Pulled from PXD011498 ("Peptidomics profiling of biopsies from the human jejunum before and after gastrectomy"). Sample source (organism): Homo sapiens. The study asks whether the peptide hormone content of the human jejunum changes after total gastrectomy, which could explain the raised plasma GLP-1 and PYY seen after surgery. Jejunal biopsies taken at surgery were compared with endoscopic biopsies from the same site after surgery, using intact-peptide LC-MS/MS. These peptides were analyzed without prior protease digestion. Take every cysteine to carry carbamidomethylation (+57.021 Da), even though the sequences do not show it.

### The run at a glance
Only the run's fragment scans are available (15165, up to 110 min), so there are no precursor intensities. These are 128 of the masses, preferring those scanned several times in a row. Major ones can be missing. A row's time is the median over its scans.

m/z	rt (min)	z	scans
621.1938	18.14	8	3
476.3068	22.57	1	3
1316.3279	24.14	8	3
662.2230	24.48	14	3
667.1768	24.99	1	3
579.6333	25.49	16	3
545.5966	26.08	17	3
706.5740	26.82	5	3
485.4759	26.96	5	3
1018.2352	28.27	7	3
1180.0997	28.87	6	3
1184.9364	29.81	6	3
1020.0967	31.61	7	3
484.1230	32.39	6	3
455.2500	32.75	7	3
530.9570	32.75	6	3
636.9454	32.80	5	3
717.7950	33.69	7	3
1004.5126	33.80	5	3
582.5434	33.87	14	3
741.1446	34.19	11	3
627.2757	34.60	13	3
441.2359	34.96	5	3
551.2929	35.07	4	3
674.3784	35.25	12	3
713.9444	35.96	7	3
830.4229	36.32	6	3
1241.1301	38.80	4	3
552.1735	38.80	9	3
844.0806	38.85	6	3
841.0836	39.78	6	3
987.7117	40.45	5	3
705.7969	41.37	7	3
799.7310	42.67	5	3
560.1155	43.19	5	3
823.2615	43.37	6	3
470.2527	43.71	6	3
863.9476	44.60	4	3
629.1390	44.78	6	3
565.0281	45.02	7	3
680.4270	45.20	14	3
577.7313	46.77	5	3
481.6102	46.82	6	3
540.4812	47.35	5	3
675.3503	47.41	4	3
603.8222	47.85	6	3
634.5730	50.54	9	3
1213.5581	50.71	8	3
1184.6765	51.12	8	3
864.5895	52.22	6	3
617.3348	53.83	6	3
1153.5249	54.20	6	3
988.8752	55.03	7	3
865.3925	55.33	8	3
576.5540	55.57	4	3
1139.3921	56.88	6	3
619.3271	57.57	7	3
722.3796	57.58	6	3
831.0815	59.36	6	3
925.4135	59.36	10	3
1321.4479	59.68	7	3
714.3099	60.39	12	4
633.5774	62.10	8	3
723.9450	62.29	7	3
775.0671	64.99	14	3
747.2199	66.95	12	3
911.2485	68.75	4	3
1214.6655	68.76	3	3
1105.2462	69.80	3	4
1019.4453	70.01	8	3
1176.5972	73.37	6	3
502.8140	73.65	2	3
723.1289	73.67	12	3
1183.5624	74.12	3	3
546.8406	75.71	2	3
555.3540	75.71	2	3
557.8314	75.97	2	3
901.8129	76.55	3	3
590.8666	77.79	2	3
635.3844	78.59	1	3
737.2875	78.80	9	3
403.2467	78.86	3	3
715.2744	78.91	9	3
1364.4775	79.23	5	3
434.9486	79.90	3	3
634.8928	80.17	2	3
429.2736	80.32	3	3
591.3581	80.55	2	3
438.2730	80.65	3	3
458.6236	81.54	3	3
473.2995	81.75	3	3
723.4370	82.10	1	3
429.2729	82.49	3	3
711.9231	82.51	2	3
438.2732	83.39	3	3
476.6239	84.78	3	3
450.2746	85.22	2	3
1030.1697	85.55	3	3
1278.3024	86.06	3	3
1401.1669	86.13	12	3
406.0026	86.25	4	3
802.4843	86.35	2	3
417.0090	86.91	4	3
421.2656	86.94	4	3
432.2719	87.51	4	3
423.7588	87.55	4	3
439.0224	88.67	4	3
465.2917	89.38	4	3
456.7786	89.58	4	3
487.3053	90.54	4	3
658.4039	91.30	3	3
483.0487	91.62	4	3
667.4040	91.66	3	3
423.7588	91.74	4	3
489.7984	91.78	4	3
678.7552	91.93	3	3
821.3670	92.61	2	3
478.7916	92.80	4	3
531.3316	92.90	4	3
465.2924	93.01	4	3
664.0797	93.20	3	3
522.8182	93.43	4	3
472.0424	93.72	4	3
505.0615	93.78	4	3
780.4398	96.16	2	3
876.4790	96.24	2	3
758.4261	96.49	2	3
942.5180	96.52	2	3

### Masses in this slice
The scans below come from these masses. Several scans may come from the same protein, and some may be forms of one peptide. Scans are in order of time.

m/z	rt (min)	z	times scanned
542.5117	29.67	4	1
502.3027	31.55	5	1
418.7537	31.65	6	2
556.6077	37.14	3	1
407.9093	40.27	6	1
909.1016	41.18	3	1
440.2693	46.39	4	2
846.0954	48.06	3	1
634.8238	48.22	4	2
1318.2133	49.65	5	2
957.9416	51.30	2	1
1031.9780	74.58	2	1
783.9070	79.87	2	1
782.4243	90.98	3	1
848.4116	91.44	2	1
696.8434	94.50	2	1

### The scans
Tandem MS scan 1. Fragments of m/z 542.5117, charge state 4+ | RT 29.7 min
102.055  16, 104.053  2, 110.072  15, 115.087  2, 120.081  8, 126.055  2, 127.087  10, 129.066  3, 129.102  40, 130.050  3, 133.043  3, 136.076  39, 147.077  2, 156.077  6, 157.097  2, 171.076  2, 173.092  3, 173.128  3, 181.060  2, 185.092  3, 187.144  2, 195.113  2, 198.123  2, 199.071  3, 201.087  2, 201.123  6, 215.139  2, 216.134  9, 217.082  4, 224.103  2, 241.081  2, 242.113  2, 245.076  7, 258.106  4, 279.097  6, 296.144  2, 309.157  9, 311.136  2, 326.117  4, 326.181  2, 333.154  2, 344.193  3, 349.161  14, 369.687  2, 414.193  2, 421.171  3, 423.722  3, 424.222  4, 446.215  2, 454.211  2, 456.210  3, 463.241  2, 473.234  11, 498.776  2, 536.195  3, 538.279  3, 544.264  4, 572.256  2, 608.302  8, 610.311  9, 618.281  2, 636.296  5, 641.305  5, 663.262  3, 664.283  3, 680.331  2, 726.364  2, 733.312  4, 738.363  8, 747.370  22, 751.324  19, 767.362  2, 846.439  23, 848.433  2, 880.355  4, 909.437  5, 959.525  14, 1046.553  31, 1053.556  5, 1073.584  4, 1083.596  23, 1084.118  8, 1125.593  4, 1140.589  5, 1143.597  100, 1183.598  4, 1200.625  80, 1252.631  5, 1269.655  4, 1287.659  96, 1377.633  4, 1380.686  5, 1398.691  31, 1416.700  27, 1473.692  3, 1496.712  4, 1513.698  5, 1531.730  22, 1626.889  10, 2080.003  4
Labelled peaks: 102.055 -> imm. E; 110.072 -> imm. H; 120.081 -> imm. F; 133.043 -> imm. C(cam); 136.076 -> imm. Y; 157.097 -> int(PS-CO); 173.128 -> int(SI-CO); 185.092 -> int(PS); 198.123 -> b2-H2O; 199.071 -> int(ES-H2O); 201.123 -> int(SI); 216.134 -> b2; 217.082 -> int(ES); 224.103 -> int(SGP-H2O); 242.113 -> int(SGP); 245.076 -> int(DE); 258.106 -> int(QE); 279.097 -> int(YD); 326.117 -> y2; 326.181 -> b3-H2O; 344.193 -> b3; 421.171 -> int(QEY); 423.722 -> y6++; 454.211 -> y3; 456.210 -> b4-NH3; 473.234 -> b4; 536.195 -> int(QEYD); 608.302 -> a5; 610.311 -> y4; 618.281 -> b5-H2O; 636.296 -> b5; 733.312 -> b6-H2O; 747.370 -> y5; 751.324 -> b6; 846.439 -> y6; 959.525 -> y7; 1046.553 -> y8; 1125.593 -> y9-H2O; 1143.597 -> y9; 1183.598 -> y10-NH3; 1200.625 -> y10; 1269.655 -> y11-H2O; 1287.659 -> y11; 1398.691 -> y12-H2O; 1416.700 -> y12; 1531.730 -> y13; 2080.003 -> y17
Best candidate: SKQEYDESGPSIVHRKCF
Estimated confidence: 0.99

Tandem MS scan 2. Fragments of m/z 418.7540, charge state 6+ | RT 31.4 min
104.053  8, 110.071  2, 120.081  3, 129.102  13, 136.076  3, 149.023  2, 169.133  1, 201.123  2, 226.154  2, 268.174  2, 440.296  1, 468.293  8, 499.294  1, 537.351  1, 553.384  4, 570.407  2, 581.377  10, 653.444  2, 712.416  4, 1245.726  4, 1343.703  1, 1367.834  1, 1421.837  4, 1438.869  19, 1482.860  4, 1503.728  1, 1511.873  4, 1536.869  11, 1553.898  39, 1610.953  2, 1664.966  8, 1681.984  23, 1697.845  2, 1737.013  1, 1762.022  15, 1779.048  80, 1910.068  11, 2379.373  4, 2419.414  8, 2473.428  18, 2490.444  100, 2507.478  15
Labelled peaks: 104.053 -> imm. M; 201.123 -> int(VT); 226.154 -> int(PK); 268.174 -> b2-NH3; 468.293 -> b4-NH3; 581.377 -> b5-NH3; 712.416 -> b12++; 1421.837 -> y12-NH3; 1438.869 -> y12; 1536.869 -> y13-NH3; 1553.898 -> y13; 1664.966 -> y14-NH3; 1681.984 -> y14; 1762.022 -> y15-NH3; 1779.048 -> y15; 1910.068 -> y16; 2379.373 -> y20; 2507.478 -> precursor
Best candidate: KRVTIMPKDIQLARRIRGERA
Estimated confidence: 0.90

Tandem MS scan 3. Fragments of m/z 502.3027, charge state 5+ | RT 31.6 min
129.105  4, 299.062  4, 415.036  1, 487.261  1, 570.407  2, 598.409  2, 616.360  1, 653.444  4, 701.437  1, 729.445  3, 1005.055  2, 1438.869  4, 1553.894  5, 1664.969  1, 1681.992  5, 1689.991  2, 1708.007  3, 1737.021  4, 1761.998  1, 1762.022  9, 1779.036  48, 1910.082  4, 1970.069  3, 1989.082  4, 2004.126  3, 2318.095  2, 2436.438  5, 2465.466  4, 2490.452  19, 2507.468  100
The same neutral mass as scan 2, at another charge and at about the same time. Shared peaks include that scan's y12, y13, y14, y15 and y16.
Labelled peaks: 729.445 -> b6; 1438.869 -> y12; 1553.894 -> y13; 1664.969 -> y14-NH3; 1681.992 -> y14; 1762.022 -> y15-NH3; 1779.036 -> y15; 1910.082 -> y16; 2507.468 -> precursor
Best candidate: KRVTIMPKDIQLARRIRGERA
Estimated confidence: 0.90

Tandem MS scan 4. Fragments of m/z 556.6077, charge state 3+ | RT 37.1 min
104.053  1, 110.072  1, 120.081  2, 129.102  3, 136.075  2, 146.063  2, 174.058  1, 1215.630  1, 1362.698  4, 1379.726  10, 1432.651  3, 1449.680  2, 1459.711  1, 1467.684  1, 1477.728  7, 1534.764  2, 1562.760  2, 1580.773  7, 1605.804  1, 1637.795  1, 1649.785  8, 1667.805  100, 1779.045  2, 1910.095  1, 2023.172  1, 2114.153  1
Labelled peaks: 104.053 -> imm. M; 110.072 -> imm. H; 120.081 -> imm. F; 146.063 -> a1; 174.058 -> b1; 1215.630 -> y10-NH3; 1362.698 -> y11-NH3; 1379.726 -> y11; 1432.651 -> b11-NH3; 1449.680 -> b11; 1477.728 -> y12-NH3; 1534.764 -> a12; 1562.760 -> b12; 1667.805 -> precursor
Best candidate: [+42.0106]-MDFSRRSFHRSLS
Estimated confidence: 0.90

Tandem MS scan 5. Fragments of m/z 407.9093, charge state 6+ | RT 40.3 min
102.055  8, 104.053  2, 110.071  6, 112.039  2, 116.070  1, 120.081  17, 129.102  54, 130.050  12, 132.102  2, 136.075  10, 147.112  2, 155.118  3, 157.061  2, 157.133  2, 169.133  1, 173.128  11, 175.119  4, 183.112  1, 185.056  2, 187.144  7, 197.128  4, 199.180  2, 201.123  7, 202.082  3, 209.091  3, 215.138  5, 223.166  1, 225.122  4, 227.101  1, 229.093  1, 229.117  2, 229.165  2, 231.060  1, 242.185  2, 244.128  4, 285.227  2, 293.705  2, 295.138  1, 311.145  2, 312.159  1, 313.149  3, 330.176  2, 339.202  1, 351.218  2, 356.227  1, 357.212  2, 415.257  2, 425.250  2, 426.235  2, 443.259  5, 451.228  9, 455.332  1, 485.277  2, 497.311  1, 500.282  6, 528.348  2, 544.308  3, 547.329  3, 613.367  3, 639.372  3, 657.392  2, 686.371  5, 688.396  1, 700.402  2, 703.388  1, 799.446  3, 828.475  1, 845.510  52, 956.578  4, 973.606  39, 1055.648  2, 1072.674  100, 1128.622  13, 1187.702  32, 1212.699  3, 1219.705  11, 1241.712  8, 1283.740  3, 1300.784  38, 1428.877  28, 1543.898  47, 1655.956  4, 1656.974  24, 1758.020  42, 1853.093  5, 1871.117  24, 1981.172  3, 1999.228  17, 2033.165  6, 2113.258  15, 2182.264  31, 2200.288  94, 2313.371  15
Labelled peaks: 102.055 -> a1; 104.053 -> imm. M; 130.050 -> b1; 173.128 -> int(LS-CO); 175.119 -> y1; 183.112 -> int(LS-H2O); 201.123 -> int(LS); 202.082 -> int(SN); 215.138 -> a2; 225.122 -> b2-H2O; 229.117 -> int(LD); 242.185 -> int(KL); 244.128 -> int(DK); 330.176 -> int(SNK); 356.227 -> int(NKL); 357.212 -> int(LDK); 443.259 -> int(LSNK); 845.510 -> y7; 956.578 -> y8-NH3; 973.606 -> y8; 1055.648 -> y9-NH3; 1072.674 -> y9; 1187.702 -> y10; 1300.784 -> y11; 1428.877 -> y12; 1543.898 -> y13; 1853.093 -> y16-H2O; 1871.117 -> y16; 1999.228 -> y17; 2113.258 -> y18; 2182.264 -> y19-H2O; 2200.288 -> y19; 2313.371 -> y20
Best candidate: [+42.0106]-SLSNKLTLDKLDVKGKRVVMR
Estimated confidence: 0.99

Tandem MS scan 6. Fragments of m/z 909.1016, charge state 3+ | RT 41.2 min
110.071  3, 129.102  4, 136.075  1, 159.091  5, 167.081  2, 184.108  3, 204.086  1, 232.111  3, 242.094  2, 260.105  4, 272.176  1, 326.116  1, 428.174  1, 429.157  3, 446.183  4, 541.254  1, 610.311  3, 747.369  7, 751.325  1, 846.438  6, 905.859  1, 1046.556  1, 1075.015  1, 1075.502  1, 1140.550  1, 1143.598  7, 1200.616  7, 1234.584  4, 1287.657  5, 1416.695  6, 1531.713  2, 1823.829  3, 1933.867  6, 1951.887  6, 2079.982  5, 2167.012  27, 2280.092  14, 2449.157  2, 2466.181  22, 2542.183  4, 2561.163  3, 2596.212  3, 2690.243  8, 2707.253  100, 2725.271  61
Against scan 1, this peptide measures about 558.27 Da heavier. Recurring here: scan 1's y6, y8, y9, y10, y11, y12, y13 and y17.
Labelled peaks: 110.071 -> imm. H; 136.075 -> imm. Y; 159.091 -> imm. W; 232.111 -> a2; 242.094 -> b2-H2O; 260.105 -> b2; 326.116 -> y2; 428.174 -> b3-H2O; 429.157 -> b3-NH3; 446.183 -> b3; 541.254 -> b4-H2O; 610.311 -> y4; 747.369 -> y5; 846.438 -> y6; 1046.556 -> y8; 1075.015 -> y18-H2O++; 1075.502 -> y18-NH3++; 1140.550 -> y19++; 1143.598 -> y9; 1200.616 -> y10; 1287.657 -> y11; 1416.695 -> y12; 1531.713 -> y13; 1823.829 -> y15; 1933.867 -> y16-H2O; 1951.887 -> y16; 2079.982 -> y17; 2167.012 -> y18; 2280.092 -> y19; 2449.157 -> y20-NH3; 2466.181 -> y20; 2542.183 -> b21-H2O; 2725.271 -> precursor
Best candidate: QMWISKQEYDESGPSIVHRKCF
Estimated confidence: 0.99

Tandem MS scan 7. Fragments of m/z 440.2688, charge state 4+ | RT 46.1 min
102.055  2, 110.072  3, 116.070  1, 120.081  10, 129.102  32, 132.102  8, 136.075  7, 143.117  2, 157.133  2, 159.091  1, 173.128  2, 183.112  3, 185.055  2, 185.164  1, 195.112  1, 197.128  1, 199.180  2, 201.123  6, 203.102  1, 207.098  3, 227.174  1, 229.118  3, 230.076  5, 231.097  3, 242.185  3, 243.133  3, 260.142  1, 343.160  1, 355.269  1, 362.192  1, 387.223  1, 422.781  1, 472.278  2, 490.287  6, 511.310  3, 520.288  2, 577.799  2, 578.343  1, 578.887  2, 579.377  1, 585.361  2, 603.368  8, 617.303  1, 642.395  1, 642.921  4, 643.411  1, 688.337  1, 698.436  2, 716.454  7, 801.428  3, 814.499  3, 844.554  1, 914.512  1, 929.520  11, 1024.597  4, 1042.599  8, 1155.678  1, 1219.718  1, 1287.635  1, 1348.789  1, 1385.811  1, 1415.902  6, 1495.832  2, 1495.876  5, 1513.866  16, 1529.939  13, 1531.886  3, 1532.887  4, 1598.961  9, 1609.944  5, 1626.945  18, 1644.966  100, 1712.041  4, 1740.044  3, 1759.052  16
Labelled peaks: 102.055 -> imm. E; 132.102 -> y1; 199.180 -> int(LL-CO); 201.123 -> a2; 203.102 -> int(TE-CO); 227.174 -> int(LL); 229.118 -> b2; 230.076 -> int(DN); 231.097 -> int(TE); 242.185 -> int(LK); 243.133 -> y2-H2O; 260.142 -> int(MK); 343.160 -> b3; 355.269 -> int(LKL); 362.192 -> y3; 422.781 -> y7++; 472.278 -> y4-H2O; 490.287 -> y4; 578.343 -> b10++; 578.887 -> y10++; 585.361 -> y5-H2O; 603.368 -> y5; 698.436 -> y6-H2O; 716.454 -> y6; 801.428 -> b7; 844.554 -> y7; 914.512 -> b8; 1024.597 -> b9-H2O; 1042.599 -> b9; 1155.678 -> b10; 1415.902 -> y12; 1529.939 -> y13; 1598.961 -> a14; 1609.944 -> b14-NH3; 1626.945 -> b14; 1644.966 -> y14
Best candidate: LDNMKKALKLLKTEL
Estimated confidence: 0.99

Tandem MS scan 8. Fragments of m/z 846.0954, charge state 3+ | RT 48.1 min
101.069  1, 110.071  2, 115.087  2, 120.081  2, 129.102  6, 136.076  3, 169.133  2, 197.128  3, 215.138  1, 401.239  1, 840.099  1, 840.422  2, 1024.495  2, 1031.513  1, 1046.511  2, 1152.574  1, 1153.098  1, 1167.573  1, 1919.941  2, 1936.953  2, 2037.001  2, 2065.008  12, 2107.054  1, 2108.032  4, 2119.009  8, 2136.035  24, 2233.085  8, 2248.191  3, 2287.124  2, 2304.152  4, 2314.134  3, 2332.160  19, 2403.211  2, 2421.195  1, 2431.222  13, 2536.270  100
Labelled peaks: 101.069 -> imm. Q; 110.071 -> imm. H; 120.081 -> imm. F; 169.133 -> int(PV-CO); 197.128 -> int(PV); 401.239 -> y4; 840.422 -> precursor-NH3+++; 1024.495 -> b17-NH3++; 1936.953 -> b16; 2037.001 -> a17; 2065.008 -> b17; 2108.032 -> a18; 2119.009 -> b18-NH3; 2136.035 -> b18; 2233.085 -> b19; 2248.191 -> y20; 2304.152 -> a20; 2314.134 -> b20-H2O; 2332.160 -> b20; 2431.222 -> b21; 2536.270 -> precursor
Best candidate: [+42.0106]-MDFSRRSFHRSLSSSLQAPVVS
Estimated confidence: 0.90

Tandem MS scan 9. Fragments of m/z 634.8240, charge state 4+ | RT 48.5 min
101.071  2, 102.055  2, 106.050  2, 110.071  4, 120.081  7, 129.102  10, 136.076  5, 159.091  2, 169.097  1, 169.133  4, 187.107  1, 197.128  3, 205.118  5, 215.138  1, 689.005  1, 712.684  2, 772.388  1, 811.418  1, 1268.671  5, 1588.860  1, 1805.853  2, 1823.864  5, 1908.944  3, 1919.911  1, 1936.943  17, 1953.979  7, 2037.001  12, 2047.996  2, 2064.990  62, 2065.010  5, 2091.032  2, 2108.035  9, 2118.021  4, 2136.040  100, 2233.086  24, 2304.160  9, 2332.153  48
The same neutral mass as scan 8, at another charge and at about the same time. Shared peaks include scan 8's b16, b17, b18, b19 and b20.
Labelled peaks: 101.071 -> imm. Q; 106.050 -> y1; 110.071 -> imm. H; 120.081 -> imm. F; 169.097 -> int(AP); 169.133 -> int(PV-CO); 187.107 -> y2-H2O; 197.128 -> int(PV); 205.118 -> y2; 689.005 -> b17+++; 712.684 -> b18+++; 1805.853 -> b15-H2O; 1823.864 -> b15; 1908.944 -> a16; 1919.911 -> b16-NH3; 1936.943 -> b16; 2037.001 -> a17; 2047.996 -> b17-NH3; 2065.010 -> b17; 2108.035 -> a18; 2118.021 -> b18-H2O; 2136.040 -> b18; 2233.086 -> b19; 2304.160 -> a20; 2332.153 -> b20
Best candidate: [+42.0106]-MDFSRRSFHRSLSSSLQAPVVS
Estimated confidence: 0.90

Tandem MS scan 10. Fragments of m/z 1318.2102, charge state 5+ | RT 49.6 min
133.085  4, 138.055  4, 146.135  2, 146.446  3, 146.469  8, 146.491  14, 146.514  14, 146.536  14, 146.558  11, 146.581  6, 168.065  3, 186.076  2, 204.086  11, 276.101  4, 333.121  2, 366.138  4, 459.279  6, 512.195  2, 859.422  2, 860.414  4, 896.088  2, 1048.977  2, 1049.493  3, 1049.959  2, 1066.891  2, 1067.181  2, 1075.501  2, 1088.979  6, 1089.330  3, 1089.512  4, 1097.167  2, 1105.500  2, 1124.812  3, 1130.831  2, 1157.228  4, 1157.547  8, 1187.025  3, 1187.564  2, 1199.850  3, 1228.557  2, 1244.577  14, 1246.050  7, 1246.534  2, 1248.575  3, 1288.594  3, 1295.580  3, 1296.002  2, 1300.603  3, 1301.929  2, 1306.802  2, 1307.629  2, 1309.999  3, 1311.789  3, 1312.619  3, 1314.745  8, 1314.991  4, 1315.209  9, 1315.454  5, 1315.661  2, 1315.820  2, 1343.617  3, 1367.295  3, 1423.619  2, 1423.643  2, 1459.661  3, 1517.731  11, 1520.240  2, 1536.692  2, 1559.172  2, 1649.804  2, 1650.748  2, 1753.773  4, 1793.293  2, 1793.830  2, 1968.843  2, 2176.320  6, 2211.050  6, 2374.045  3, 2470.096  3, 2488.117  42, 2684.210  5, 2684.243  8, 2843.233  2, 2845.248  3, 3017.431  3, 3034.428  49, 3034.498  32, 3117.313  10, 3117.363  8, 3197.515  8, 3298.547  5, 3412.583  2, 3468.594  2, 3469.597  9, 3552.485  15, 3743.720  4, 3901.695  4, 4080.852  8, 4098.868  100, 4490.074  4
Labelled peaks: no assignments
Best candidate: no reliable match

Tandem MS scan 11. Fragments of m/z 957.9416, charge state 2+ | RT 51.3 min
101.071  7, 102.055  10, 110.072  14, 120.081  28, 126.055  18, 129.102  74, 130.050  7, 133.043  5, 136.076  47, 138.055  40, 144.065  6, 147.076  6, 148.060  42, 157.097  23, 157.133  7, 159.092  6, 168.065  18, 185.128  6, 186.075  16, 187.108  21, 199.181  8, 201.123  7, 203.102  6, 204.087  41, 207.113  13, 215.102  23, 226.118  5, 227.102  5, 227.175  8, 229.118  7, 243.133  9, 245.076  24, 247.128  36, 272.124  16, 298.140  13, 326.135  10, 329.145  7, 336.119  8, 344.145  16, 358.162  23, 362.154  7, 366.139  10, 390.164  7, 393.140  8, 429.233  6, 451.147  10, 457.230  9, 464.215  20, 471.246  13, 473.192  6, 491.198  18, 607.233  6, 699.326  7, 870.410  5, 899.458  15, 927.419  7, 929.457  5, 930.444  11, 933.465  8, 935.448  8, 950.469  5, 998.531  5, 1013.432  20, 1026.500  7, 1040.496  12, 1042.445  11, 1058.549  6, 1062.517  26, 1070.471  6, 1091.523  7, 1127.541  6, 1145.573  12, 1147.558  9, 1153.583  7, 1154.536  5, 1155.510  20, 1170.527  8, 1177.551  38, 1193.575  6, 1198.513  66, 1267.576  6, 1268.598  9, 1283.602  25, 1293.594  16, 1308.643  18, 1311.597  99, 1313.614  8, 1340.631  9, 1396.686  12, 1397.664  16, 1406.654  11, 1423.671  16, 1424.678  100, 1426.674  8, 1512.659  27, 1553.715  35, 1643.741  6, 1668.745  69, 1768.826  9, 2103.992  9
Labelled peaks: 101.071 -> imm. Q; 102.055 -> imm. E; 129.102 -> a2; 130.050 -> y1-H2O; 136.076 -> imm. Y; 148.060 -> y1; 157.097 -> b2; 187.108 -> int(VD-CO); 199.181 -> int(LI-CO); 215.102 -> int(VD); 227.175 -> int(LI); 229.118 -> y2-H2O; 243.133 -> int(IE); 245.076 -> int(ED); 247.128 -> y2; 272.124 -> b3; 329.145 -> b4; 336.119 -> int(DGY); 344.145 -> y3-H2O; 358.162 -> int(IED); 362.154 -> y3; 451.147 -> int(DGYD); 457.230 -> int(IEDV); 471.246 -> int(LIED); 473.192 -> y4-H2O; 491.198 -> y4; 607.233 -> b6; 1013.432 -> b9; 1058.549 -> y9; 1145.573 -> y10; 1198.513 -> b11; 1283.602 -> a12; 1293.594 -> b12-H2O; 1308.643 -> y11; 1311.597 -> b12; 1396.686 -> a13; 1406.654 -> b13-H2O; 1423.671 -> y12; 1424.678 -> b13; 1553.715 -> b14; 1643.741 -> y14; 1668.745 -> b15
Best candidate: GVDGYDYSRGQLIEDVE
Estimated confidence: 0.99

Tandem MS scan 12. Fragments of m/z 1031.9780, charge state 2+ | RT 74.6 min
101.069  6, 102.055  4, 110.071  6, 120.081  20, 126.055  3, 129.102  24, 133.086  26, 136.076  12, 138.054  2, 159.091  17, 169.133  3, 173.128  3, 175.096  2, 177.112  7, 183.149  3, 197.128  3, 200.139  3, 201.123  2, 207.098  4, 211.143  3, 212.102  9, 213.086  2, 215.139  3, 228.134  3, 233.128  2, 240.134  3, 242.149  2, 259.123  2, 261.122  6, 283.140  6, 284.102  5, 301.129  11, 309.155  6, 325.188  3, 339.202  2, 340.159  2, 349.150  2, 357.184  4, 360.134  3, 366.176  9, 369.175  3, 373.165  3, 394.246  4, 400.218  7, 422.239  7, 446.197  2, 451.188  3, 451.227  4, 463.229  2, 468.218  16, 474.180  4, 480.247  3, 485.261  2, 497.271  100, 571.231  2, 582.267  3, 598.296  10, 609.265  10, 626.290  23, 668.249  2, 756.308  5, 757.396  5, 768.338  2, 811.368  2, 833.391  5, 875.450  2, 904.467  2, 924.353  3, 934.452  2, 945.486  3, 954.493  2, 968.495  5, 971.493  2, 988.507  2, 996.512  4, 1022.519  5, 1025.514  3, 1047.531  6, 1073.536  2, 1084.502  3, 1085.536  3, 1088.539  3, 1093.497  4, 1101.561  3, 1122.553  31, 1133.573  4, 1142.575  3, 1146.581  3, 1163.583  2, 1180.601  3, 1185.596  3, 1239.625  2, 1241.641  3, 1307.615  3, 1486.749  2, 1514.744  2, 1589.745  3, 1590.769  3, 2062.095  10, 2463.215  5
Labelled peaks: 101.069 -> imm. Q; 136.076 -> imm. Y; 159.091 -> imm. W; 283.140 -> int(PNA); 309.155 -> int(PNP); 325.188 -> int(PNI); 340.159 -> int(PNAG); 360.134 -> b2; 366.176 -> int(PGPN); 400.218 -> y4; 422.239 -> int(PPNI); 463.229 -> int(PGPNP); 468.218 -> int(PNAGQ); 474.180 -> b3; 480.247 -> y5-NH3; 497.271 -> y5; 571.231 -> b4; 626.290 -> int(PGPNPY); 668.249 -> b5-NH3; 756.308 -> b6; 757.396 -> y7; 924.353 -> b8-NH3; 968.495 -> y9; 1025.514 -> y10; 1122.553 -> y11; 1307.615 -> y13; 1589.745 -> y16
Best candidate: [+42.0106]-MWNPNAGQPGPNPYPPNIG
Estimated confidence: 0.99

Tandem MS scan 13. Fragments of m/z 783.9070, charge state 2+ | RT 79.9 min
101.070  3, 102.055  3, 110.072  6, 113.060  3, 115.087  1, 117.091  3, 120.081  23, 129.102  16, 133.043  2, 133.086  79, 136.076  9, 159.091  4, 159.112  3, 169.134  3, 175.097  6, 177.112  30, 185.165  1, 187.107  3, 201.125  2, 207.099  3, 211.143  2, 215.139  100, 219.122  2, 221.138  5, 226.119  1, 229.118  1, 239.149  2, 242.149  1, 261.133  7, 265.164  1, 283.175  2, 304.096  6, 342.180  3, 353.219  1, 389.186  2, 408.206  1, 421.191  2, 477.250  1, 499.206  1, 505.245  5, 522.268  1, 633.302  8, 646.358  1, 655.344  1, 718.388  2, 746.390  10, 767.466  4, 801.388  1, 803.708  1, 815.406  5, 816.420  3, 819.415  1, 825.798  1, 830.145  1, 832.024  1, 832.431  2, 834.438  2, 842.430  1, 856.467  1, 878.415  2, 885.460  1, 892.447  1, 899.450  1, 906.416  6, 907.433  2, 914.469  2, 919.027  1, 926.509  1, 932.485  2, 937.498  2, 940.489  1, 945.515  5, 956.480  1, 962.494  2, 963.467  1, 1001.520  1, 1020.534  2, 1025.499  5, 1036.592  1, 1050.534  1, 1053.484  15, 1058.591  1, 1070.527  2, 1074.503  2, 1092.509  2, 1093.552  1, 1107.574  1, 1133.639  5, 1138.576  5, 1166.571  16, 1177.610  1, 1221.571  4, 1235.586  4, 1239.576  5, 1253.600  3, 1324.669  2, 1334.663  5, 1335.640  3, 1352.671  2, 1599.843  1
Labelled peaks: no assignments
Best candidate: none found

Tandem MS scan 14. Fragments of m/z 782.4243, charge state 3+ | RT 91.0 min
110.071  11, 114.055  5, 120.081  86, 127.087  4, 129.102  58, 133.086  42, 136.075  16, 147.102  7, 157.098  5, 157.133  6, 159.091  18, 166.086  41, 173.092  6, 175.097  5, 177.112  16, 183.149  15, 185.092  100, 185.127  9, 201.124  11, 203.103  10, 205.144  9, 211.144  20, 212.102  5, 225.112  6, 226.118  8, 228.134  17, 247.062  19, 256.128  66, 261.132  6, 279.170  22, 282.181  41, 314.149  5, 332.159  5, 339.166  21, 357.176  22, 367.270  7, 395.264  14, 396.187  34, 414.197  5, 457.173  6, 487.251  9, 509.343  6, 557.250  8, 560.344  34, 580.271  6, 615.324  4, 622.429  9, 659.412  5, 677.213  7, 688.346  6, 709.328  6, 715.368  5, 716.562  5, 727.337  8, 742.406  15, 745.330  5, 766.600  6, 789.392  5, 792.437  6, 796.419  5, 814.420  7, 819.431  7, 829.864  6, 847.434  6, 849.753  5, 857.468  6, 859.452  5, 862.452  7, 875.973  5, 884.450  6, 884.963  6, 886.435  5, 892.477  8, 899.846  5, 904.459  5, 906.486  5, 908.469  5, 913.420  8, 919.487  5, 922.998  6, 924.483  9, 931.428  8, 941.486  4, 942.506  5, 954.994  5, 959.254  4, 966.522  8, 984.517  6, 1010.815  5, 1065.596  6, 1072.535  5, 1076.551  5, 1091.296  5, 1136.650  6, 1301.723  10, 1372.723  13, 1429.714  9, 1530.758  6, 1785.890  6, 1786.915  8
Labelled peaks: 114.055 -> b1; 120.081 -> imm. F; 157.098 -> a2; 157.133 -> int(LA-CO); 159.091 -> imm. W; 166.086 -> y1; 173.092 -> int(AT); 183.149 -> int(PL-CO); 185.092 -> b2; 185.127 -> int(LA); 211.144 -> int(PL); 228.134 -> a3; 256.128 -> b3; 279.170 -> y2; 282.181 -> int(PLA); 314.149 -> int(PSF-H2O); 332.159 -> int(PSF); 339.166 -> b4-H2O; 357.176 -> b4; 395.264 -> int(PLAL); 396.187 -> b5-H2O; 414.197 -> b5; 560.344 -> y5; 580.271 -> b7-H2O; 659.412 -> y6; 688.346 -> int(PSFWLG); 727.337 -> b8-H2O; 792.437 -> y14-NH3++; 884.450 -> b17-H2O++; 913.420 -> b9-H2O; 931.428 -> b9
Best candidate: [+42.0106]-AAATGPSFWLGNETLKVPLALF
Estimated confidence: 0.99

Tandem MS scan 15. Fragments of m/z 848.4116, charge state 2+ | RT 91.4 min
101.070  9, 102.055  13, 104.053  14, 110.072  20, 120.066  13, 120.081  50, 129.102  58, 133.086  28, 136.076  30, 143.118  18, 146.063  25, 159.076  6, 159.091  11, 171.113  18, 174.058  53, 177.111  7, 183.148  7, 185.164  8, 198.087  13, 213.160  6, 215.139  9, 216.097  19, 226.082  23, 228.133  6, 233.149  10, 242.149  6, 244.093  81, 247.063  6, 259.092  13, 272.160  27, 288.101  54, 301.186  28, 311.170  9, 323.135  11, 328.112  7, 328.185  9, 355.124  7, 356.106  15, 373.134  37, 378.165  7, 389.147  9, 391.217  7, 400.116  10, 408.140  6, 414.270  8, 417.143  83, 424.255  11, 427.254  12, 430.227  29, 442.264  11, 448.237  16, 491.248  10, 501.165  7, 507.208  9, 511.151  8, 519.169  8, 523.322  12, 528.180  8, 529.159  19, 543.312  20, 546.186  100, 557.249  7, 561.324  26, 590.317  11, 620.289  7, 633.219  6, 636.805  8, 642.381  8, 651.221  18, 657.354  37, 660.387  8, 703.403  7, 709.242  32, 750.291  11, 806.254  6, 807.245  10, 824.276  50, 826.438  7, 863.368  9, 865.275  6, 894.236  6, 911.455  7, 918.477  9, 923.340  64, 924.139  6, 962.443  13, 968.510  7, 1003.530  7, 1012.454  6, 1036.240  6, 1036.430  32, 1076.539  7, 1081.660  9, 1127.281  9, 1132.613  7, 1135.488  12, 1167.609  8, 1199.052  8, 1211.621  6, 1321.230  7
Labelled peaks: 102.055 -> y1-H2O; 104.053 -> imm. M; 120.066 -> y1; 136.076 -> imm. Y; 143.118 -> int(LG-CO); 146.063 -> a1; 159.076 -> int(GT); 171.113 -> int(LG); 174.058 -> b1; 185.164 -> int(VI-CO); 198.087 -> int(GTG-H2O); 213.160 -> int(VI); 215.139 -> y2-H2O; 216.097 -> int(GTG); 226.082 -> int(NE-H2O); 233.149 -> y2; 244.093 -> int(NE); 259.092 -> int(EE); 272.160 -> y3-H2O; 288.101 -> b2; 328.185 -> int(DVI); 355.124 -> int(NEE-H2O); 373.134 -> int(NEE); 378.165 -> int(YDV); 389.147 -> a3; 391.217 -> y4; 400.116 -> b3-NH3; 408.140 -> int(EYD); 417.143 -> b3; 427.254 -> int(DVIV); 430.227 -> y5-H2O; 448.237 -> y5; 491.248 -> int(YDVI); 507.208 -> int(EYDV); 528.180 -> b4-H2O; 529.159 -> b4-NH3; 543.312 -> y6-H2O; 546.186 -> b4; 561.324 -> y6; 642.381 -> y7-H2O; 660.387 -> y7; 709.242 -> b5; 806.254 -> b6-H2O; 807.245 -> b6-NH3; 824.276 -> b6; 923.340 -> b7; 1036.430 -> b8; 1132.613 -> y11-H2O; 1135.488 -> b9
Best candidate: [+42.0106]-MNEEYDVIVLGTGLT
Estimated confidence: 0.99

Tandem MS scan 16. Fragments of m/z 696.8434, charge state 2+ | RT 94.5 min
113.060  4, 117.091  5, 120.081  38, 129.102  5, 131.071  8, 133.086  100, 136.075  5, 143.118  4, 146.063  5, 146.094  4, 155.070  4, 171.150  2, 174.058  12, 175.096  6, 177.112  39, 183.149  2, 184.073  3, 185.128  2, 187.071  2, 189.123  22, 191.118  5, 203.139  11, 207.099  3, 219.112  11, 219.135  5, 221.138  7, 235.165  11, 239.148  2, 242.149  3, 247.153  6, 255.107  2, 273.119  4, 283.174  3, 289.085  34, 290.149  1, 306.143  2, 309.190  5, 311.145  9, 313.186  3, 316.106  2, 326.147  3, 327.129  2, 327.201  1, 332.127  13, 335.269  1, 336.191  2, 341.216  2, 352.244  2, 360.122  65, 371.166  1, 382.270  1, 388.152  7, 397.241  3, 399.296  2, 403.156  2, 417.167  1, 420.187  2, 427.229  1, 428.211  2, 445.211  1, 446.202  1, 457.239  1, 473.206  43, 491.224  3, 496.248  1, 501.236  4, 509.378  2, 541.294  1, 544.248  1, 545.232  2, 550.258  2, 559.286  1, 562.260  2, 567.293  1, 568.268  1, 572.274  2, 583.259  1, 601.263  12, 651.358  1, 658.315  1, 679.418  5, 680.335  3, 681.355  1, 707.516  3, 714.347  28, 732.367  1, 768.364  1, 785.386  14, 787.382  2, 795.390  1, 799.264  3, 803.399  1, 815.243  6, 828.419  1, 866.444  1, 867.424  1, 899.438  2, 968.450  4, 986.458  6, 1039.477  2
Labelled peaks: 120.081 -> imm. F; 146.063 -> a1; 174.058 -> b1; 185.128 -> int(AL); 187.071 -> int(DA); 189.123 -> y2; 191.118 -> int(AF-CO); 219.112 -> int(AF); 242.149 -> int(LQ); 255.107 -> int(ANS-H2O); 273.119 -> int(ANS); 289.085 -> b2; 290.149 -> int(AFA); 306.143 -> int(SAF); 313.186 -> int(ALQ); 332.127 -> a3; 336.191 -> y3; 360.122 -> b3; 420.187 -> int(NSAF); 427.229 -> int(QLAN); 428.211 -> int(DALQ); 445.211 -> a4; 473.206 -> b4; 583.259 -> b5-H2O; 601.263 -> b5; 714.347 -> b6; 768.364 -> b7-NH3; 785.386 -> b7; 968.450 -> b9-H2O; 986.458 -> b9
Best candidate: [+42.0106]-MDALQLANSAFAV
Estimated confidence: 0.99

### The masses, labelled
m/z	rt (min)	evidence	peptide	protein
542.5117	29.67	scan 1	SKQEYDESGPSIVHRKCF	ACTB (or a close relative)
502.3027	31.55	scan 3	KRVTIMPKDIQLARRIRGERA	H3-3A (or a close relative)
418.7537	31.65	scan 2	KRVTIMPKDIQLARRIRGERA	H3-3A (or a close relative)
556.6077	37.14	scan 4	[+42.0106]-MDFSRRSFHRSLS	KRT20 (or a close relative)
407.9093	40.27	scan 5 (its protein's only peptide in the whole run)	[+42.0106]-SLSNKLTLDKLDVKGKRVVMR	PGK1 (rests on one peptide)
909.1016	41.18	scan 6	QMWISKQEYDESGPSIVHRKCF	ACTB (or a close relative)
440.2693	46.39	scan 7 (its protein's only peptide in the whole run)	LDNMKKALKLLKTEL	AGR2 (rests on one peptide)
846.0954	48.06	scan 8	[+42.0106]-MDFSRRSFHRSLSSSLQAPVVS	KRT20 (or a close relative)
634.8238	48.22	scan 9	[+42.0106]-MDFSRRSFHRSLSSSLQAPVVS	KRT20 (or a close relative)
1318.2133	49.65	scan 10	unassigned	-
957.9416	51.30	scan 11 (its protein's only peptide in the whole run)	GVDGYDYSRGQLIEDVE	ACE2 (rests on one peptide)
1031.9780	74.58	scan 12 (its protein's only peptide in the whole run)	[+42.0106]-MWNPNAGQPGPNPYPPNIG	PRR13 (rests on one peptide)
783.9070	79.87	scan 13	unassigned	-
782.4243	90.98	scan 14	[+42.0106]-AAATGPSFWLGNETLKVPLALF	PEPD
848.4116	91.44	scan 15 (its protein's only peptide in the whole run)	[+42.0106]-MNEEYDVIVLGTGLT	GDI2 (rests on one peptide)
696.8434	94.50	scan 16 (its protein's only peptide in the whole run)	[+42.0106]-MDALQLANSAFAV	SERPINB5 (rests on one peptide)

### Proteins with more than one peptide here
- Scans 1 and 6: 2 peptides of Actin, cytoplasmic 1 (ACTB, P60709). These scans cover residues 354-375 of its 375 residues. Each could also come from a close relative.
- Scans 4, 8 and 9: 2 peptides of Keratin, type I cytoskeletal 20 (KRT20, P35900). These scans cover residues 1-22 of its 424 residues.